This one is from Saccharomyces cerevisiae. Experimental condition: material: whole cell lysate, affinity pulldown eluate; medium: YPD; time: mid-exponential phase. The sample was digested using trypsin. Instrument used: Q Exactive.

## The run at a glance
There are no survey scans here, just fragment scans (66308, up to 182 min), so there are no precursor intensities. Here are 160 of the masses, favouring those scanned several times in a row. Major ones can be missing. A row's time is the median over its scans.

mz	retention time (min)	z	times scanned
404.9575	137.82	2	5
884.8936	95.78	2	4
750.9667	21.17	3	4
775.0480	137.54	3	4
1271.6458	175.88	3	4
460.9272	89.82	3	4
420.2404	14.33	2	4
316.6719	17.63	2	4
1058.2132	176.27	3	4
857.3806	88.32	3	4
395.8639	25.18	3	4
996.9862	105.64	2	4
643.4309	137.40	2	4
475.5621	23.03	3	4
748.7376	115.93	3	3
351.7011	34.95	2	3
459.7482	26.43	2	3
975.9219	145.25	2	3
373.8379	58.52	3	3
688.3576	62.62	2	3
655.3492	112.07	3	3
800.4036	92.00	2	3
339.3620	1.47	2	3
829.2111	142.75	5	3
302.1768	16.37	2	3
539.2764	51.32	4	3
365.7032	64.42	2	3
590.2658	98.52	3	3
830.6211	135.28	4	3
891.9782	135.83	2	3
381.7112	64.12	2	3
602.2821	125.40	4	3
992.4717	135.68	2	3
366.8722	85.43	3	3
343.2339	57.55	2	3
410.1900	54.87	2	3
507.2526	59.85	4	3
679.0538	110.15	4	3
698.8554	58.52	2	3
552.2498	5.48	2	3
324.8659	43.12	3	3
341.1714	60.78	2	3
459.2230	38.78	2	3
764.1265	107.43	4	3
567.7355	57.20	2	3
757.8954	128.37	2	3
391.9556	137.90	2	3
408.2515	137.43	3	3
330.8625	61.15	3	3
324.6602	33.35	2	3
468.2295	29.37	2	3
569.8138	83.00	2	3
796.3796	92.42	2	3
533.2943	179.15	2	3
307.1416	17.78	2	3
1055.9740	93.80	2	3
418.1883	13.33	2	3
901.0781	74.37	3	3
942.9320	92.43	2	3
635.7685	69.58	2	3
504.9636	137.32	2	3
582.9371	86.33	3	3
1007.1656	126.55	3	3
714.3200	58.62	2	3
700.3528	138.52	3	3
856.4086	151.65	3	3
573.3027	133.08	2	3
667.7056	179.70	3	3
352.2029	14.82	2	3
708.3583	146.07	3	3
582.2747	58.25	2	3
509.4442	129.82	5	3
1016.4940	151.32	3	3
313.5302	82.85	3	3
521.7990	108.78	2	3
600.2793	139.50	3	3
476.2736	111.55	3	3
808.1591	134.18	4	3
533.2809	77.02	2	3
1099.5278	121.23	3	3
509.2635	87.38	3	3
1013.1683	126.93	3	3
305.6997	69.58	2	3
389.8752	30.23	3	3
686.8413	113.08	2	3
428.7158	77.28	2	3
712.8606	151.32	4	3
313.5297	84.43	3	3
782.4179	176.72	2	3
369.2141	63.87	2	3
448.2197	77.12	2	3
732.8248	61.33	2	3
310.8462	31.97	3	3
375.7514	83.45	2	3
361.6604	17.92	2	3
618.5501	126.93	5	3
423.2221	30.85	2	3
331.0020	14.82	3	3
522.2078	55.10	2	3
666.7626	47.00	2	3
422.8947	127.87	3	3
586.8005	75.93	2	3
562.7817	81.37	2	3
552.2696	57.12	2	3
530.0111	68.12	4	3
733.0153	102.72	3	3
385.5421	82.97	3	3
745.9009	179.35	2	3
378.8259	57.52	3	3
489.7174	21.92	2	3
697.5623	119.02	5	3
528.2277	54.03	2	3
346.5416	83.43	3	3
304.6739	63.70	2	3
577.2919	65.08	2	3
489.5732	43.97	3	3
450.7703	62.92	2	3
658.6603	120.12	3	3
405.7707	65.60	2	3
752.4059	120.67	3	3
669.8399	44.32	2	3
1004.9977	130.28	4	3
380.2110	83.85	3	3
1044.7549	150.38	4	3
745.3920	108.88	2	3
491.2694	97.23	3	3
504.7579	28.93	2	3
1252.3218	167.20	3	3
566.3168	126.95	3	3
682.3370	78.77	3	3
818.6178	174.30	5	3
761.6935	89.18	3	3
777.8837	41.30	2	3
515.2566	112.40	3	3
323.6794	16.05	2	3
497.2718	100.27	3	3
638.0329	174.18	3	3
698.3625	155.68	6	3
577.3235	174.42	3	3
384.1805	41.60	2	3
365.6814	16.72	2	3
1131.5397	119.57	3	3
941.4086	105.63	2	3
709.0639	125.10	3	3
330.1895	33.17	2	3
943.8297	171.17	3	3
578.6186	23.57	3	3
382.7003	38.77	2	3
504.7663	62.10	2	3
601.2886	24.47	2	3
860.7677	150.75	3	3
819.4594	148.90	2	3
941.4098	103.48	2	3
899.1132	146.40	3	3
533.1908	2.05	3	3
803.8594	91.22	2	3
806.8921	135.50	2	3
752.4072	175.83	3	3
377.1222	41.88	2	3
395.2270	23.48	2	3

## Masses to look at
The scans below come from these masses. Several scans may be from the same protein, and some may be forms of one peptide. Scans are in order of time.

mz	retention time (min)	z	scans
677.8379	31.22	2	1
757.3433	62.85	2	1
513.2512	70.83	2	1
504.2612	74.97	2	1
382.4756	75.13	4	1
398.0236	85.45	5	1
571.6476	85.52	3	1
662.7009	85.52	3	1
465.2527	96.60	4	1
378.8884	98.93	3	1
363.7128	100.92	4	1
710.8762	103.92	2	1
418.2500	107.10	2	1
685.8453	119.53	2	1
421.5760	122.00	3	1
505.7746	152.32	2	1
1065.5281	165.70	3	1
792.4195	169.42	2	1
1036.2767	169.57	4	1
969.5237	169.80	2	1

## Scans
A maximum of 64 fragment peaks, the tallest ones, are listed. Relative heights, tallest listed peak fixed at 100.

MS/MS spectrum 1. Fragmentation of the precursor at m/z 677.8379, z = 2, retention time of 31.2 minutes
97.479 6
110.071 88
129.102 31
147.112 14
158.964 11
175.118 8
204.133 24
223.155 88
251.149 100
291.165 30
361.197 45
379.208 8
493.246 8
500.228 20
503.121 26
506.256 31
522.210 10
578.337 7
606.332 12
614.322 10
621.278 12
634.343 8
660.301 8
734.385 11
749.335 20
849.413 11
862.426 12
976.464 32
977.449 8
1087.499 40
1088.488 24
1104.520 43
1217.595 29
Peak identities: 147.112 = y1; 204.133 = y2; 291.165 = y3; 506.256 = y5; 621.278 = y6; 749.335 = y7; 862.426 = y8; 976.464 = y9; 1104.520 = y10; 1217.595 = y11; 251.149 = b2; 379.208 = b3; 493.246 = b4; 606.332 = b5; 734.385 = b6; 849.413 = b7; 129.102 = y1-H2O; 1087.499 = y10-NH3; 361.197 = b3-H2O; 223.155 = a2; 578.337 = a5; 110.071 = imm H
Suggested sequence: HLQNIQDSQSGK
Confidence: confident
Competing matches: -

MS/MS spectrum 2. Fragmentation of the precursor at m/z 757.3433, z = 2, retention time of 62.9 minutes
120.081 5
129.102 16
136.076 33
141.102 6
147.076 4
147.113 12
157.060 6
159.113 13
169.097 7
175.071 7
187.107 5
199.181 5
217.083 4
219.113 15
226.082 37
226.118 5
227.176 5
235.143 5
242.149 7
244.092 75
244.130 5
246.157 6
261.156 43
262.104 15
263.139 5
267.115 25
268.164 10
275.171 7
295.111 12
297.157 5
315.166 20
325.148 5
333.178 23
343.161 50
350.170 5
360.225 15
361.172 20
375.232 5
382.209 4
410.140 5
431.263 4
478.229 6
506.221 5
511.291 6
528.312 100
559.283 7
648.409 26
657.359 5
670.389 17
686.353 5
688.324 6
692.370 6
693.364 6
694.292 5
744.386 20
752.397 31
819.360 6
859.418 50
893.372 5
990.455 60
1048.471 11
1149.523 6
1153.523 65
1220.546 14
Peak identities: 147.113 = y1; 261.156 = y2; 360.225 = y3; 431.263 = y4; 528.312 = y5; 657.359 = y6; 744.386 = y7; 859.418 = y8; 990.455 = y9; 1153.523 = y10; 175.071 = b2; 262.104 = b3; 361.172 = b4; 129.102 = y1-H2O; 244.130 = y2-NH3; 511.291 = y5-NH3; 157.060 = b2-H2O; 244.092 = b3-H2O; 343.161 = b4-H2O; 506.221 = b5-H2O; 147.076 = a2; 333.178 = a4; 141.102 = PA-CO internal; 159.113 = SV-CO internal; 169.097 = PA internal; 187.107 = SV internal; 217.083 = SE internal; 235.143 = VY-CO internal; 263.139 = VY internal; 267.115 = YM-CO internal; 268.164 = PAV internal; 295.111 = YM internal; 350.170 = SVY internal; 382.209 = PAVN internal; 410.140 = YMD internal; 136.076 = imm Y
Suggested sequence: SSSVYMDSEPAVNK
Confidence: confident
Competing matches: -

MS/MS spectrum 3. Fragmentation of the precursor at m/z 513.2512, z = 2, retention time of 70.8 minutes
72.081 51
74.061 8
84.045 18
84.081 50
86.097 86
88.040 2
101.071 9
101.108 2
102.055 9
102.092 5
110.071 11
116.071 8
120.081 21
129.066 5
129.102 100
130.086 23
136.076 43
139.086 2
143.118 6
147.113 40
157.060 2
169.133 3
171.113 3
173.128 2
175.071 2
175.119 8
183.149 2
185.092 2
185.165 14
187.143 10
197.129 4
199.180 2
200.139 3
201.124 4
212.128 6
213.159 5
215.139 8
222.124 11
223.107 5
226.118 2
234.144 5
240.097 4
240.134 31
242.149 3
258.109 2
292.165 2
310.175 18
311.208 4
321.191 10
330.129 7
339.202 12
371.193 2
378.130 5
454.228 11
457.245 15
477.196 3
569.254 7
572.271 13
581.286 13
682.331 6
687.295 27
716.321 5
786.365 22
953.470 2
Peak identities: 147.113 = y1; 310.175 = y2; 457.245 = y3; 572.271 = y4; 687.295 = y5; 786.365 = y6; 240.134 = b2; 339.202 = b3; 454.228 = b4; 569.254 = b5; 716.321 = b6; 129.102 = y1-H2O; 130.086 = y1-NH3; 292.165 = y2-H2O; 222.124 = b2-H2O; 223.107 = b2-NH3; 321.191 = b3-H2O; 84.045 = a1; 311.208 = a3; 330.129 = VDD internal; 378.130 = DDF internal; 477.196 = VDDF internal; 72.081 = imm V; 84.081 = imm K-NH3; 88.040 = imm D; 101.071 = imm Q; 101.108 = imm K; 120.081 = imm F; 136.076 = imm Y
Suggested sequence: [-17.0265]-QKVDDFYK
Confidence: confident
Competing matches: -

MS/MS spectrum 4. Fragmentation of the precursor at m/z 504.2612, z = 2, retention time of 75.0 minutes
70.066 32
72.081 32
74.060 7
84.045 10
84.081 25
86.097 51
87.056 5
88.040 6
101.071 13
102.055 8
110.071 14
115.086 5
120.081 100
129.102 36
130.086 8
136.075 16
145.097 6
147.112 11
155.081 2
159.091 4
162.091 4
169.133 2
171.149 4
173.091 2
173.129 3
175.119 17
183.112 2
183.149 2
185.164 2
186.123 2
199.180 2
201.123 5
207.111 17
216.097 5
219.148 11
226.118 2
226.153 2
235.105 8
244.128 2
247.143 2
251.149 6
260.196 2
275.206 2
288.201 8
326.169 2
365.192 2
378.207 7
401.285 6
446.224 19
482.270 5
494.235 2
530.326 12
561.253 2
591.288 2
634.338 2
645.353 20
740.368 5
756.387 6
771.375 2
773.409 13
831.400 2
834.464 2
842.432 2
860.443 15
Peak identities: 175.119 = y1; 288.201 = y2; 401.285 = y3; 530.326 = y4; 645.353 = y5; 773.409 = y6; 860.443 = y7; 235.105 = b2; 756.387 = y6-NH3; 378.207 = y6-H2O++; 842.432 = y7-H2O; 207.111 = a2; 216.097 = SQ internal; 84.045 = imm E-H2O; 86.097 = imm L/I; 88.040 = imm D; 101.071 = imm Q; 102.055 = imm E; 120.081 = imm F
Suggested sequence: FSQDELIR
Confidence: confident
Competing matches: -

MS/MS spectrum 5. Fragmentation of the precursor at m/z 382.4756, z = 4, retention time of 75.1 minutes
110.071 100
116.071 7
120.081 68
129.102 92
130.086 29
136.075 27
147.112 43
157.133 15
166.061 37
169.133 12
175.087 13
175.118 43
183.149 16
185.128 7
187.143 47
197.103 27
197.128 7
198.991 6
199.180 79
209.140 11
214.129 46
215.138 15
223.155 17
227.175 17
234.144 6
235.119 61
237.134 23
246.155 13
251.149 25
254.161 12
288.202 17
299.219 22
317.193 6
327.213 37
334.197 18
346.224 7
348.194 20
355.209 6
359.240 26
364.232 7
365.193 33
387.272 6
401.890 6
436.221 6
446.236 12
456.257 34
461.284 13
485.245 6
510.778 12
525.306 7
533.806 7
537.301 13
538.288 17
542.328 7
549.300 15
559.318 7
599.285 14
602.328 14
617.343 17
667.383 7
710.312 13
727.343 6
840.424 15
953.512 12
Peak identities: 147.112 = y1; 234.144 = y2; 485.245 = y4; 599.285 = y5; 727.343 = y6; 840.424 = y7; 953.512 = y8; 533.806 = y9++; 602.328 = y10++; 401.890 = y10+++; 227.175 = b2; 461.284 = b4; 129.102 = y1-H2O; 130.086 = y1-NH3; 710.312 = y6-NH3; 199.180 = a2; 364.232 = HLI internal; 110.071 = imm H
Suggested sequence: ILPHLIIQNHNSK
Confidence: confident
Competing matches: -

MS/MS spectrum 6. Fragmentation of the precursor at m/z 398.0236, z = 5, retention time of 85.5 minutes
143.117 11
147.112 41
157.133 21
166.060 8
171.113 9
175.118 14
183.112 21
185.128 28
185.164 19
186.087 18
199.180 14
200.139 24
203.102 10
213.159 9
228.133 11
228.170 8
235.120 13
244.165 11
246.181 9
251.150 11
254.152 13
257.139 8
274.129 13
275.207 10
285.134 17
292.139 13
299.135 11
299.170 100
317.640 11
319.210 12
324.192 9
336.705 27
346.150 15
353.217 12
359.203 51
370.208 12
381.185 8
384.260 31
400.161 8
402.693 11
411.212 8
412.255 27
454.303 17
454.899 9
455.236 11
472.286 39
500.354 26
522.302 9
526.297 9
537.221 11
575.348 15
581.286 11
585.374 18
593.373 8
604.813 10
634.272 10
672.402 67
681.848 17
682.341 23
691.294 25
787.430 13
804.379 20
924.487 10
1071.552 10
Peak identities: 147.112 = y1; 275.207 = y2; 575.348 = y5; 672.402 = y6; 336.705 = y6++; 787.430 = y7; 924.487 = y8; 1071.552 = y9; 604.813 = y10++; 681.848 = y12++; 454.899 = y12+++; 185.128 = b2; 299.170 = b3; 412.255 = b4; 157.133 = a2; 384.260 = a4; 292.139 = GPH internal; 299.135 = PSN internal; 400.161 = FHD internal; 526.297 = PSNVK internal; 537.221 = HFHD internal; 634.272 = PHFHD internal; 455.236 = y12+++ 13C
Suggested sequence: LANLVIGPHFHDPSNVKK
Confidence: confident
Competing matches: -

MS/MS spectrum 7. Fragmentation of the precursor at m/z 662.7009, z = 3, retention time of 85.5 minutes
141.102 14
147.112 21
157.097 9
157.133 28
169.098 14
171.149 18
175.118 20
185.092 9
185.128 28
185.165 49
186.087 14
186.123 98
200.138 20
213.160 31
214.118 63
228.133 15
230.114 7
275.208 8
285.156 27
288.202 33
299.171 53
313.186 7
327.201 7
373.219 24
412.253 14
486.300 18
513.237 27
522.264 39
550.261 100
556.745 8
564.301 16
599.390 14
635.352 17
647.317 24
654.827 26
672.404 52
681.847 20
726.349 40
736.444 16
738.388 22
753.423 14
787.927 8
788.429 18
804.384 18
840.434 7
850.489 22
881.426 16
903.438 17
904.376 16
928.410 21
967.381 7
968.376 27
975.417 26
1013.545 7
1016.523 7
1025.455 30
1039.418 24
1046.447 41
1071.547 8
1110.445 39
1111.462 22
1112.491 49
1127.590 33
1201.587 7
Same neutral mass as scan 6, at another charge and at about the same time. Recurring here: scan 6's b2, b3, b4, y1, y2, y6, y9 and y12++.
Peak identities: 147.112 = y1; 275.208 = y2; 672.404 = y6; 1071.547 = y9; 681.847 = y12++; 738.388 = y13++; 787.927 = y14++; 185.128 = b2; 299.171 = b3; 412.253 = b4; 157.133 = a2
Suggested sequence: LANLVIGPHFHDPSNVKK
Confidence: confident
Competing matches: -

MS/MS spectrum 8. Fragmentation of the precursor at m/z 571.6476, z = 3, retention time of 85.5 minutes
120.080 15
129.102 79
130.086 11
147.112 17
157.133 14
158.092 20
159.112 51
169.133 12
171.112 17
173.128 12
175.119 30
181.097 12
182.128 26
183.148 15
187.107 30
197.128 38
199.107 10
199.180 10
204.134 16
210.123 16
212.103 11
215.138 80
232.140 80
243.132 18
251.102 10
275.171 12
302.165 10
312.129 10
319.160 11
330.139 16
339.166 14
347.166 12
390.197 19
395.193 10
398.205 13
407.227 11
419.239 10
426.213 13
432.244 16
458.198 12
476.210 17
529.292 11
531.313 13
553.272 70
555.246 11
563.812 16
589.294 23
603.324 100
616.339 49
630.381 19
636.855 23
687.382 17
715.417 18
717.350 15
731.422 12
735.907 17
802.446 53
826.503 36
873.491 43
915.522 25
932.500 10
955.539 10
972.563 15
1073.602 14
Peak identities: 175.119 = y1; 419.239 = y3; 210.123 = y3++; 603.324 = y5; 302.165 = y5++; 731.422 = y6; 802.446 = y7; 873.491 = y8; 972.563 = y9; 1073.602 = y10; 636.855 = y12++; 687.382 = y13++; 735.907 = y14++; 243.132 = b2; 158.092 = y1-NH3; 955.539 = y9-NH3; 215.138 = a2; 398.205 = PTAQ internal; 120.080 = imm F
Suggested sequence: ELPTAQTVAAKPSPFR
Confidence: confident
Competing matches: -

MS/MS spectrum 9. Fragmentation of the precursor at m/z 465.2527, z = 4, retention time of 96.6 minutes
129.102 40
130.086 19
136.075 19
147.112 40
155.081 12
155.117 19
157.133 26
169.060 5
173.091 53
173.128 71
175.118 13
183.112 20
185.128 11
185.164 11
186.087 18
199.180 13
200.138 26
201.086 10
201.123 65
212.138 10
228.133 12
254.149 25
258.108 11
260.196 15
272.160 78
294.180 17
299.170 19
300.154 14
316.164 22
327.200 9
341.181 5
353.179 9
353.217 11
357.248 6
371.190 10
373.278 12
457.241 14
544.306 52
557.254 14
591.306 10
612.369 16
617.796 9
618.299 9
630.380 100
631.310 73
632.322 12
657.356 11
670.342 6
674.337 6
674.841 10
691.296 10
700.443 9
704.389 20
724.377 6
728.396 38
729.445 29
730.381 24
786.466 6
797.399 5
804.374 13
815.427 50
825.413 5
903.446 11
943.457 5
Against scan 7, this peptide measures about 128.10 Da lighter. The peaks in common include that scan's b2, b3 and y1. Moved by the same mass, divided by the ion's charge: scan 7's y6 to 544.306 (y5 here), y9 to 943.457 (y8 here), y12++ to 617.796 (y11++ here), y13++ to 674.337 (y12++ here).
Peak identities: 147.112 = y1; 544.306 = y5; 943.457 = y8; 617.796 = y11++; 674.337 = y12++; 185.128 = b2; 299.170 = b3; 129.102 = y1-H2O; 130.086 = y1-NH3; 157.133 = a2; 618.299 = y11++ 13C
Suggested sequence: LANLVIGPHFHDPSNVK
Confidence: probable
Competing matches: -

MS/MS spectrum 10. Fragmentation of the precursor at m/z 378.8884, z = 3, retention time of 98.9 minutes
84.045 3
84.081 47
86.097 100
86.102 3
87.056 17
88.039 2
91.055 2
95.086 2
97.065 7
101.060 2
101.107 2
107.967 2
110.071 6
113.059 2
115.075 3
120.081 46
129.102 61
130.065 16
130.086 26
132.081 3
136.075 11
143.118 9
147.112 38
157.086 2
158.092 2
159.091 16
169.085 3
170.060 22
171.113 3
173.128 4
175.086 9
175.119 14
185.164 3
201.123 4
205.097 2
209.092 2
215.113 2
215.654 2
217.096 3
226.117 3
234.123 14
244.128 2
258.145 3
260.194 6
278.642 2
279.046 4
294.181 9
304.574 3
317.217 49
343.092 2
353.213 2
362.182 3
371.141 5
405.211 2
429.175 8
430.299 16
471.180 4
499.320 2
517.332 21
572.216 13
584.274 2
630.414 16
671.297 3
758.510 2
Peak identities: 147.112 = y1; 260.194 = y2; 317.217 = y3; 430.299 = y4; 215.654 = y4++; 517.332 = y5; 630.414 = y6; 758.510 = y7; 129.102 = y1-H2O; 130.086 = y1-NH3; 499.320 = y5-H2O; 87.056 = a1; 234.123 = a2; 143.118 = LG-CO internal; 171.113 = LG internal; 173.128 = LS-CO internal; 201.123 = LS internal; 244.128 = DK internal; 258.145 = SLG internal; 84.081 = imm K-NH3; 86.097 = imm L/I; 88.039 = imm D; 101.107 = imm K; 120.081 = imm F
Suggested sequence: NFDKLSLGLK
Confidence: confident
Competing matches: -

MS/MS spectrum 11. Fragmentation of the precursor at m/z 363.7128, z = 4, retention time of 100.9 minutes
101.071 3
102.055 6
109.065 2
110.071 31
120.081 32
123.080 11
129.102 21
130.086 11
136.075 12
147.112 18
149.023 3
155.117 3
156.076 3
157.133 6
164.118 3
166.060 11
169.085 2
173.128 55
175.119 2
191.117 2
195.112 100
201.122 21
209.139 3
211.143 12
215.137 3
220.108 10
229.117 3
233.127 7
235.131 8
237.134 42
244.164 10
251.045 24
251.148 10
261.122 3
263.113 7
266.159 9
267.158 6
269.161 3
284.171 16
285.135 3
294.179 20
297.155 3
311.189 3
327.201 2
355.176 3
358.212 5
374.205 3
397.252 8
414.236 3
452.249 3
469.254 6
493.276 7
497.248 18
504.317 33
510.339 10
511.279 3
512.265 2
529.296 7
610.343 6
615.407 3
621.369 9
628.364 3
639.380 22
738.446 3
Peak identities: 147.112 = y1; 294.179 = y2; 504.317 = y4; 201.122 = b2; 129.102 = y1-H2O; 130.086 = y1-NH3; 297.155 = b3-H2O; 173.128 = a2; 358.212 = PLF internal; 120.081 = imm F; 136.075 = imm Y
Suggested sequence: SINLYIMIPLFK
Confidence: unlikely
Competing matches: -

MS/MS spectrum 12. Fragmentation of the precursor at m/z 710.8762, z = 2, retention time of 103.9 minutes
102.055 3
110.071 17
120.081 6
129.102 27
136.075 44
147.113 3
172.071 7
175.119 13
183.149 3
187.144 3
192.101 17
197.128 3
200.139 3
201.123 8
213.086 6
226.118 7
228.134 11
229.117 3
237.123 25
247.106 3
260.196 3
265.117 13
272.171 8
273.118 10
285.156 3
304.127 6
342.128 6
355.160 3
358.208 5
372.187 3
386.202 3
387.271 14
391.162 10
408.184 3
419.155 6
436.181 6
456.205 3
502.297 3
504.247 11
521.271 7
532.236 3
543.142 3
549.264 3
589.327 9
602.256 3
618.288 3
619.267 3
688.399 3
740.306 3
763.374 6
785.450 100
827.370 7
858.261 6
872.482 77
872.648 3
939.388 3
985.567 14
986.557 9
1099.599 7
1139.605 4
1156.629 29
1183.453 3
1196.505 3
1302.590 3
Peak identities: 175.119 = y1; 387.271 = y3; 502.297 = y4; 589.327 = y5; 688.399 = y6; 785.450 = y7; 872.482 = y8; 985.567 = y9; 1099.599 = y10; 1156.629 = y11; 265.117 = b2; 436.181 = b4; 549.264 = b5; 1139.605 = y11-NH3; 247.106 = b2-H2O; 304.127 = b3-H2O; 419.155 = b4-NH3; 532.236 = b5-NH3; 618.288 = b6-H2O; 619.267 = b6-NH3; 237.123 = a2; 408.184 = a4; 521.271 = a5; 172.071 = GN internal; 197.128 = PV internal; 200.139 = NL-CO internal; 201.123 = LS internal; 228.134 = NL internal; 229.117 = DI internal; 273.118 = TGN internal; 285.156 = GNL internal; 372.187 = GNLS internal; 386.202 = TGNL internal; 136.075 = imm Y
Suggested sequence: YTGNLSPVSDIVR
Confidence: confident
Competing matches: -

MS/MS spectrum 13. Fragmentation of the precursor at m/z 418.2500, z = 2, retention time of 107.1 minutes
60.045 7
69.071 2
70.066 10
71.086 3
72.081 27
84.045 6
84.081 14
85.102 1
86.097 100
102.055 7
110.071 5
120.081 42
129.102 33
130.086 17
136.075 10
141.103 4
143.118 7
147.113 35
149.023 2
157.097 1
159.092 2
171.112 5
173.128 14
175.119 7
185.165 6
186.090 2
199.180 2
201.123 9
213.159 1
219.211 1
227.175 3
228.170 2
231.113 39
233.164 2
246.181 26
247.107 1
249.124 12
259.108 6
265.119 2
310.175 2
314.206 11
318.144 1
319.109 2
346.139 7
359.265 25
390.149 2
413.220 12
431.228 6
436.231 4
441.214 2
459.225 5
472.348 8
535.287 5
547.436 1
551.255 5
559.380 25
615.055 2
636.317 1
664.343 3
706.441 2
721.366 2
Peak identities: 147.113 = y1; 246.181 = y2; 359.265 = y3; 472.348 = y4; 559.380 = y5; 129.102 = y1-H2O; 130.086 = y1-NH3; 228.170 = y2-H2O; 259.108 = b2-H2O; 346.139 = b3-H2O; 459.225 = b4-H2O; 102.055 = a1; 249.124 = a2; 173.128 = SL-CO internal; 185.165 = LV-CO internal; 199.180 = LL-CO internal; 201.123 = SL internal; 213.159 = LV internal; 227.175 = LL internal; 314.206 = SLL internal; 60.045 = imm S; 72.081 = imm V; 84.045 = imm E-H2O; 84.081 = imm K-NH3; 86.097 = imm L/I; 120.081 = imm F
Suggested sequence: EFSLLVK
Confidence: confident
Competing matches: -

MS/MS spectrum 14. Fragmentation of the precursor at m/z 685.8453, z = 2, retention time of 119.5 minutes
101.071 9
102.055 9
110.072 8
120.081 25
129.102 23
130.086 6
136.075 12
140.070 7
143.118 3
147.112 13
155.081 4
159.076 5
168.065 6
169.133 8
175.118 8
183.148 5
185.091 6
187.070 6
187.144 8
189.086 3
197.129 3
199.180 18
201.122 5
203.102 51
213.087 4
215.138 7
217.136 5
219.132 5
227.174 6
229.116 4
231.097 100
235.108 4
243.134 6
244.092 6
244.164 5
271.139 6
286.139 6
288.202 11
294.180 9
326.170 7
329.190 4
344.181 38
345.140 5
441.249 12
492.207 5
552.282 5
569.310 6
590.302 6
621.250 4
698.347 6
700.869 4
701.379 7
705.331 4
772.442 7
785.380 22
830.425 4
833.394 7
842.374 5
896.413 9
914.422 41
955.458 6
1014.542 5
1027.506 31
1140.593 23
Peak identities: 147.112 = y1; 294.180 = y2; 441.249 = y3; 569.310 = y4; 698.347 = y5; 785.380 = y6; 914.422 = y7; 1027.506 = y8; 1140.593 = y9; 231.097 = b2; 344.181 = b3; 129.102 = y1-H2O; 130.086 = y1-NH3; 552.282 = y4-NH3; 896.413 = y7-H2O; 213.087 = b2-H2O; 326.170 = b3-H2O; 203.102 = a2; 199.180 = LI-CO internal; 215.138 = EL-CO internal; 227.174 = LI internal; 243.134 = EL internal; 345.140 = SEQ internal; 492.207 = SEQF internal; 101.071 = imm Q; 102.055 = imm E; 120.081 = imm F
Suggested sequence: TELIESEQFFK
Confidence: confident
Competing matches: -

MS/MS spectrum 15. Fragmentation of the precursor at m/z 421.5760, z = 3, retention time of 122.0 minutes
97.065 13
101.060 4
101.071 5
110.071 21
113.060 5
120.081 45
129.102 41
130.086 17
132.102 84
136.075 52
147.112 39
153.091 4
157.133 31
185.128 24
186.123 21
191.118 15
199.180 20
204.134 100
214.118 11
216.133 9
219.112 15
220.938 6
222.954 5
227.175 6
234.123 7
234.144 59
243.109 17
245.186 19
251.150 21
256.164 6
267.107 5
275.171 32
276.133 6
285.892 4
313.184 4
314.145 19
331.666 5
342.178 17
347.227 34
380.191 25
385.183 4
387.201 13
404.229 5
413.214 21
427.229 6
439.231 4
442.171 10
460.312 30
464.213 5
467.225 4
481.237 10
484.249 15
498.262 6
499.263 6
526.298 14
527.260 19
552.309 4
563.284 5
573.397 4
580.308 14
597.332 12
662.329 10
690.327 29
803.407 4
Peak identities: 147.112 = y1; 234.144 = y2; 347.227 = y3; 460.312 = y4; 573.397 = y5; 251.150 = b2; 380.191 = b3; 527.260 = b4; 690.327 = b5; 803.407 = b6; 129.102 = y1-H2O; 130.086 = y1-NH3; 216.133 = y2-H2O; 499.263 = a4; 662.329 = a5; 110.071 = imm H; 120.081 = imm F; 136.075 = imm Y
Suggested sequence: LHEFYLLISK
Confidence: confident
Competing matches: -

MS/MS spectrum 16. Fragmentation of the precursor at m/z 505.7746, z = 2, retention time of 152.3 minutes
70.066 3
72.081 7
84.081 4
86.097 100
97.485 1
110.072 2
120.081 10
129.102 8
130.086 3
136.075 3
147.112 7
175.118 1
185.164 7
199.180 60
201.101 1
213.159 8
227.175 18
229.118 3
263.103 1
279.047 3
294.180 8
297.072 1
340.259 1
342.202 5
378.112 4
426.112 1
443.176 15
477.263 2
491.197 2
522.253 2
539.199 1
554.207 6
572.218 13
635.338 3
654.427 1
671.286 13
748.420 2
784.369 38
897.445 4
Peak identities: 147.112 = y1; 294.180 = y2; 443.176 = y3; 572.218 = y4; 671.286 = y5; 784.369 = y6; 897.445 = y7; 227.175 = b2; 340.259 = b3; 129.102 = y1-H2O; 130.086 = y1-NH3; 554.207 = y4-H2O; 199.180 = a2; 185.164 = LV-CO internal; 213.159 = LV internal; 229.118 = VE internal; 279.047 = EC[+45.9877] internal; 297.072 = C[+45.9877]F internal; 342.202 = LVE internal; 378.112 = VEC[+45.9877] internal; 426.112 = EC[+45.9877]F internal; 491.197 = LVEC[+45.9877] internal; 72.081 = imm V; 84.081 = imm K-NH3; 86.097 = imm L/I; 120.081 = imm F
Suggested sequence: LILVEC[+45.9877]FK
Confidence: confident
Competing matches: -

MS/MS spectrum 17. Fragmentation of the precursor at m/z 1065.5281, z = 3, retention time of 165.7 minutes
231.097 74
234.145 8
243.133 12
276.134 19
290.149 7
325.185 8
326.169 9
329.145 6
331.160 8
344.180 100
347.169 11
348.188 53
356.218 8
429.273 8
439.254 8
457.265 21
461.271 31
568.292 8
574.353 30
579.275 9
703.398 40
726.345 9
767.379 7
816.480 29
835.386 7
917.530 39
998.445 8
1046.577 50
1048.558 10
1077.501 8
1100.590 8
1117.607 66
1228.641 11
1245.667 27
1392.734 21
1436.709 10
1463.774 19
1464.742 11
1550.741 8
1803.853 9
Peak identities: 234.145 = y2; 348.188 = y3; 461.271 = y4; 574.353 = y5; 703.398 = y6; 816.480 = y7; 917.530 = y8; 1046.577 = y9; 1117.607 = y10; 1245.667 = y11; 1392.734 = y12; 1463.774 = y13; 231.097 = b2; 344.180 = b3; 457.265 = b4; 1077.501 = b9; 331.160 = y3-NH3; 1100.590 = y10-NH3; 1228.641 = y11-NH3; 326.169 = b3-H2O; 439.254 = b4-H2O; 568.292 = b5-H2O; 1550.741 = b13-H2O; 429.273 = a4; 243.133 = EL internal; 276.134 = QF internal; 329.145 = QAE internal; 347.169 = AFQ internal; 356.218 = ELI internal
Suggested sequence: TELIESEQFFKDTYAFQAETIELLNSK
Confidence: confident
Competing matches: -

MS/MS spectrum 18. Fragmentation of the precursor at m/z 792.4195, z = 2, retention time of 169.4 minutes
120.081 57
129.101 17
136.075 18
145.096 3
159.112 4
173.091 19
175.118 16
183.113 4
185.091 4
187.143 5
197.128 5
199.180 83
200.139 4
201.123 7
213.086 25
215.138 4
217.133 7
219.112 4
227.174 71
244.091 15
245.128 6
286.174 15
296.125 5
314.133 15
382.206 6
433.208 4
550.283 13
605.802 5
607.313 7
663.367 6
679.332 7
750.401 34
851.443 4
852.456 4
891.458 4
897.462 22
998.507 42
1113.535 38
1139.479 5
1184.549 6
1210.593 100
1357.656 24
Peak identities: 175.118 = y1; 550.283 = y4; 663.367 = y5; 750.401 = y6; 897.462 = y7; 998.507 = y8; 1113.535 = y9; 1210.593 = y10; 605.802 = y10++; 1357.656 = y11; 679.332 = y11++; 227.174 = b2; 199.180 = a2; 183.113 = SI-H2O internal; 185.091 = PD-CO internal; 201.123 = SI internal; 213.086 = PD internal; 217.133 = FP-CO internal; 245.128 = FP internal; 296.125 = PDT-H2O internal; 314.133 = PDT internal; 120.081 = imm F
Suggested sequence: LIFPDTFSIC[+45.9877]LLR
Confidence: confident
Competing matches: -

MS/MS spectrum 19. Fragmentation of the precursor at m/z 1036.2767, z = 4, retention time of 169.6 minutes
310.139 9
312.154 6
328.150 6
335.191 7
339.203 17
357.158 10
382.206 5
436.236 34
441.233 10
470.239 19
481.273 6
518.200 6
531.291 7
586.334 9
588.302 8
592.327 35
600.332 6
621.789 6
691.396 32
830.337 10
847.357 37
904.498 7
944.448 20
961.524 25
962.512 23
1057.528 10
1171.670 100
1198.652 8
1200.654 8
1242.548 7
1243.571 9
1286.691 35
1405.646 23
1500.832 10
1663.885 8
Peak identities: no ion series assigned
Suggested sequence: no peptide assigned

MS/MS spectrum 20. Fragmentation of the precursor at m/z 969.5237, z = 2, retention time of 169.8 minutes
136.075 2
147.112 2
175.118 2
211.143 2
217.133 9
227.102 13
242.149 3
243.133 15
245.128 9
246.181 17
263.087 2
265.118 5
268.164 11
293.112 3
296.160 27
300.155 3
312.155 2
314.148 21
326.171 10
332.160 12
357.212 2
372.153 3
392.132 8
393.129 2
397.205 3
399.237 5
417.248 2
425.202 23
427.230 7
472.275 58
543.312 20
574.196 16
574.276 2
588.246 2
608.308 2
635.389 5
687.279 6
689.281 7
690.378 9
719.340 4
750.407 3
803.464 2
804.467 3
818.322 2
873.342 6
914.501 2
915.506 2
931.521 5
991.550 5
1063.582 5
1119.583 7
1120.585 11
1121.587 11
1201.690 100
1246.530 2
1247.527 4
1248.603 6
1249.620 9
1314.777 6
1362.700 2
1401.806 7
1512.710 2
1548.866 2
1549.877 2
Peak identities: 175.118 = y1; 635.389 = y5; 750.407 = y6; 991.550 = y8; 1201.690 = y10; 1314.777 = y11; 1401.806 = y12; 1548.866 = y13; 293.112 = b2; 372.153 = b3-H2O; 719.340 = b6-H2O; 265.118 = a2; 314.148 = PFS-H2O internal; 332.160 = PFS internal; 136.075 = imm Y; 1549.877 = y13 13C
Suggested sequence: EYPFSIPILQDVTFLR
Confidence: confident
Competing matches: -

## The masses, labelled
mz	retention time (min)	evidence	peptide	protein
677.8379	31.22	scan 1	HLQNIQDSQSGK	AXL2
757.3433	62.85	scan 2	SSSVYMDSEPAVNK	AXL2
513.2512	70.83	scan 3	[-17.0265]-QKVDDFYK	PHO90
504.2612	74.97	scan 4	FSQDELIR	GRS2
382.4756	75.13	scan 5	ILPHLIIQNHNSK	IRR1
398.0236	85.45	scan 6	LANLVIGPHFHDPSNVKK	TAN1
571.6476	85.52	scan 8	ELPTAQTVAAKPSPFR	PHO90
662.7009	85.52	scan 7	LANLVIGPHFHDPSNVKK	TAN1
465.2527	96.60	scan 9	LANLVIGPHFHDPSNVK	TAN1
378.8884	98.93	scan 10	NFDKLSLGLK	AXL2
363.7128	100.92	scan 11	SINLYIMIPLFK (only a guess)	TRM732, if the peptide is right
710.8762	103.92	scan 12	YTGNLSPVSDIVR	AXL2
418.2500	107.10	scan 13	EFSLLVK	SIN4
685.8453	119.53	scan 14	TELIESEQFFK	PHO90
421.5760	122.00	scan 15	LHEFYLLISK	IRR1
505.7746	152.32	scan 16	LILVEC[+45.9877]FK	TAN1
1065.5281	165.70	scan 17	TELIESEQFFKDTYAFQAETIELLNSK	PHO90
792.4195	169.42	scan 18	LIFPDTFSIC[+45.9877]LLR	TRM732
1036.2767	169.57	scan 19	not assigned	-
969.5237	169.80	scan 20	EYPFSIPILQDVTFLR	TRM732

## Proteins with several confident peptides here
- Scans 1, 2, 10 and 12: 4 peptides of Axial budding pattern protein 2 (AXL2, P38928). These scans cover residues 413-422, 651-664, 668-680 and 745-756 of its 823 residues.
- Scans 3, 8, 14 and 17: 4 peptides of Low-affinity phosphate transporter PHO90 (PHO90, P39535). These scans cover residues 90-105, 148-155 and 284-310 of its 881 residues.
- Scans 5 and 15: 2 peptides of Cohesin subunit SCC3 (IRR1, P40541). These scans cover residues 212-221 and 424-436 of its 1150 residues.
- Scans 6, 7, 9 and 16: 3 peptides of tRNA acetyltransferase TAN1 (TAN1, P53072). These scans cover residues 178-195 and 243-250 of its 289 residues.
- Scans 18 and 20: 2 peptides of tRNA (32-2'-O)-methyltransferase regulator TRM732 (TRM732, Q03496). These scans cover residues 65-77 and 470-485 of its 1420 residues. Scan 11 may belong here too.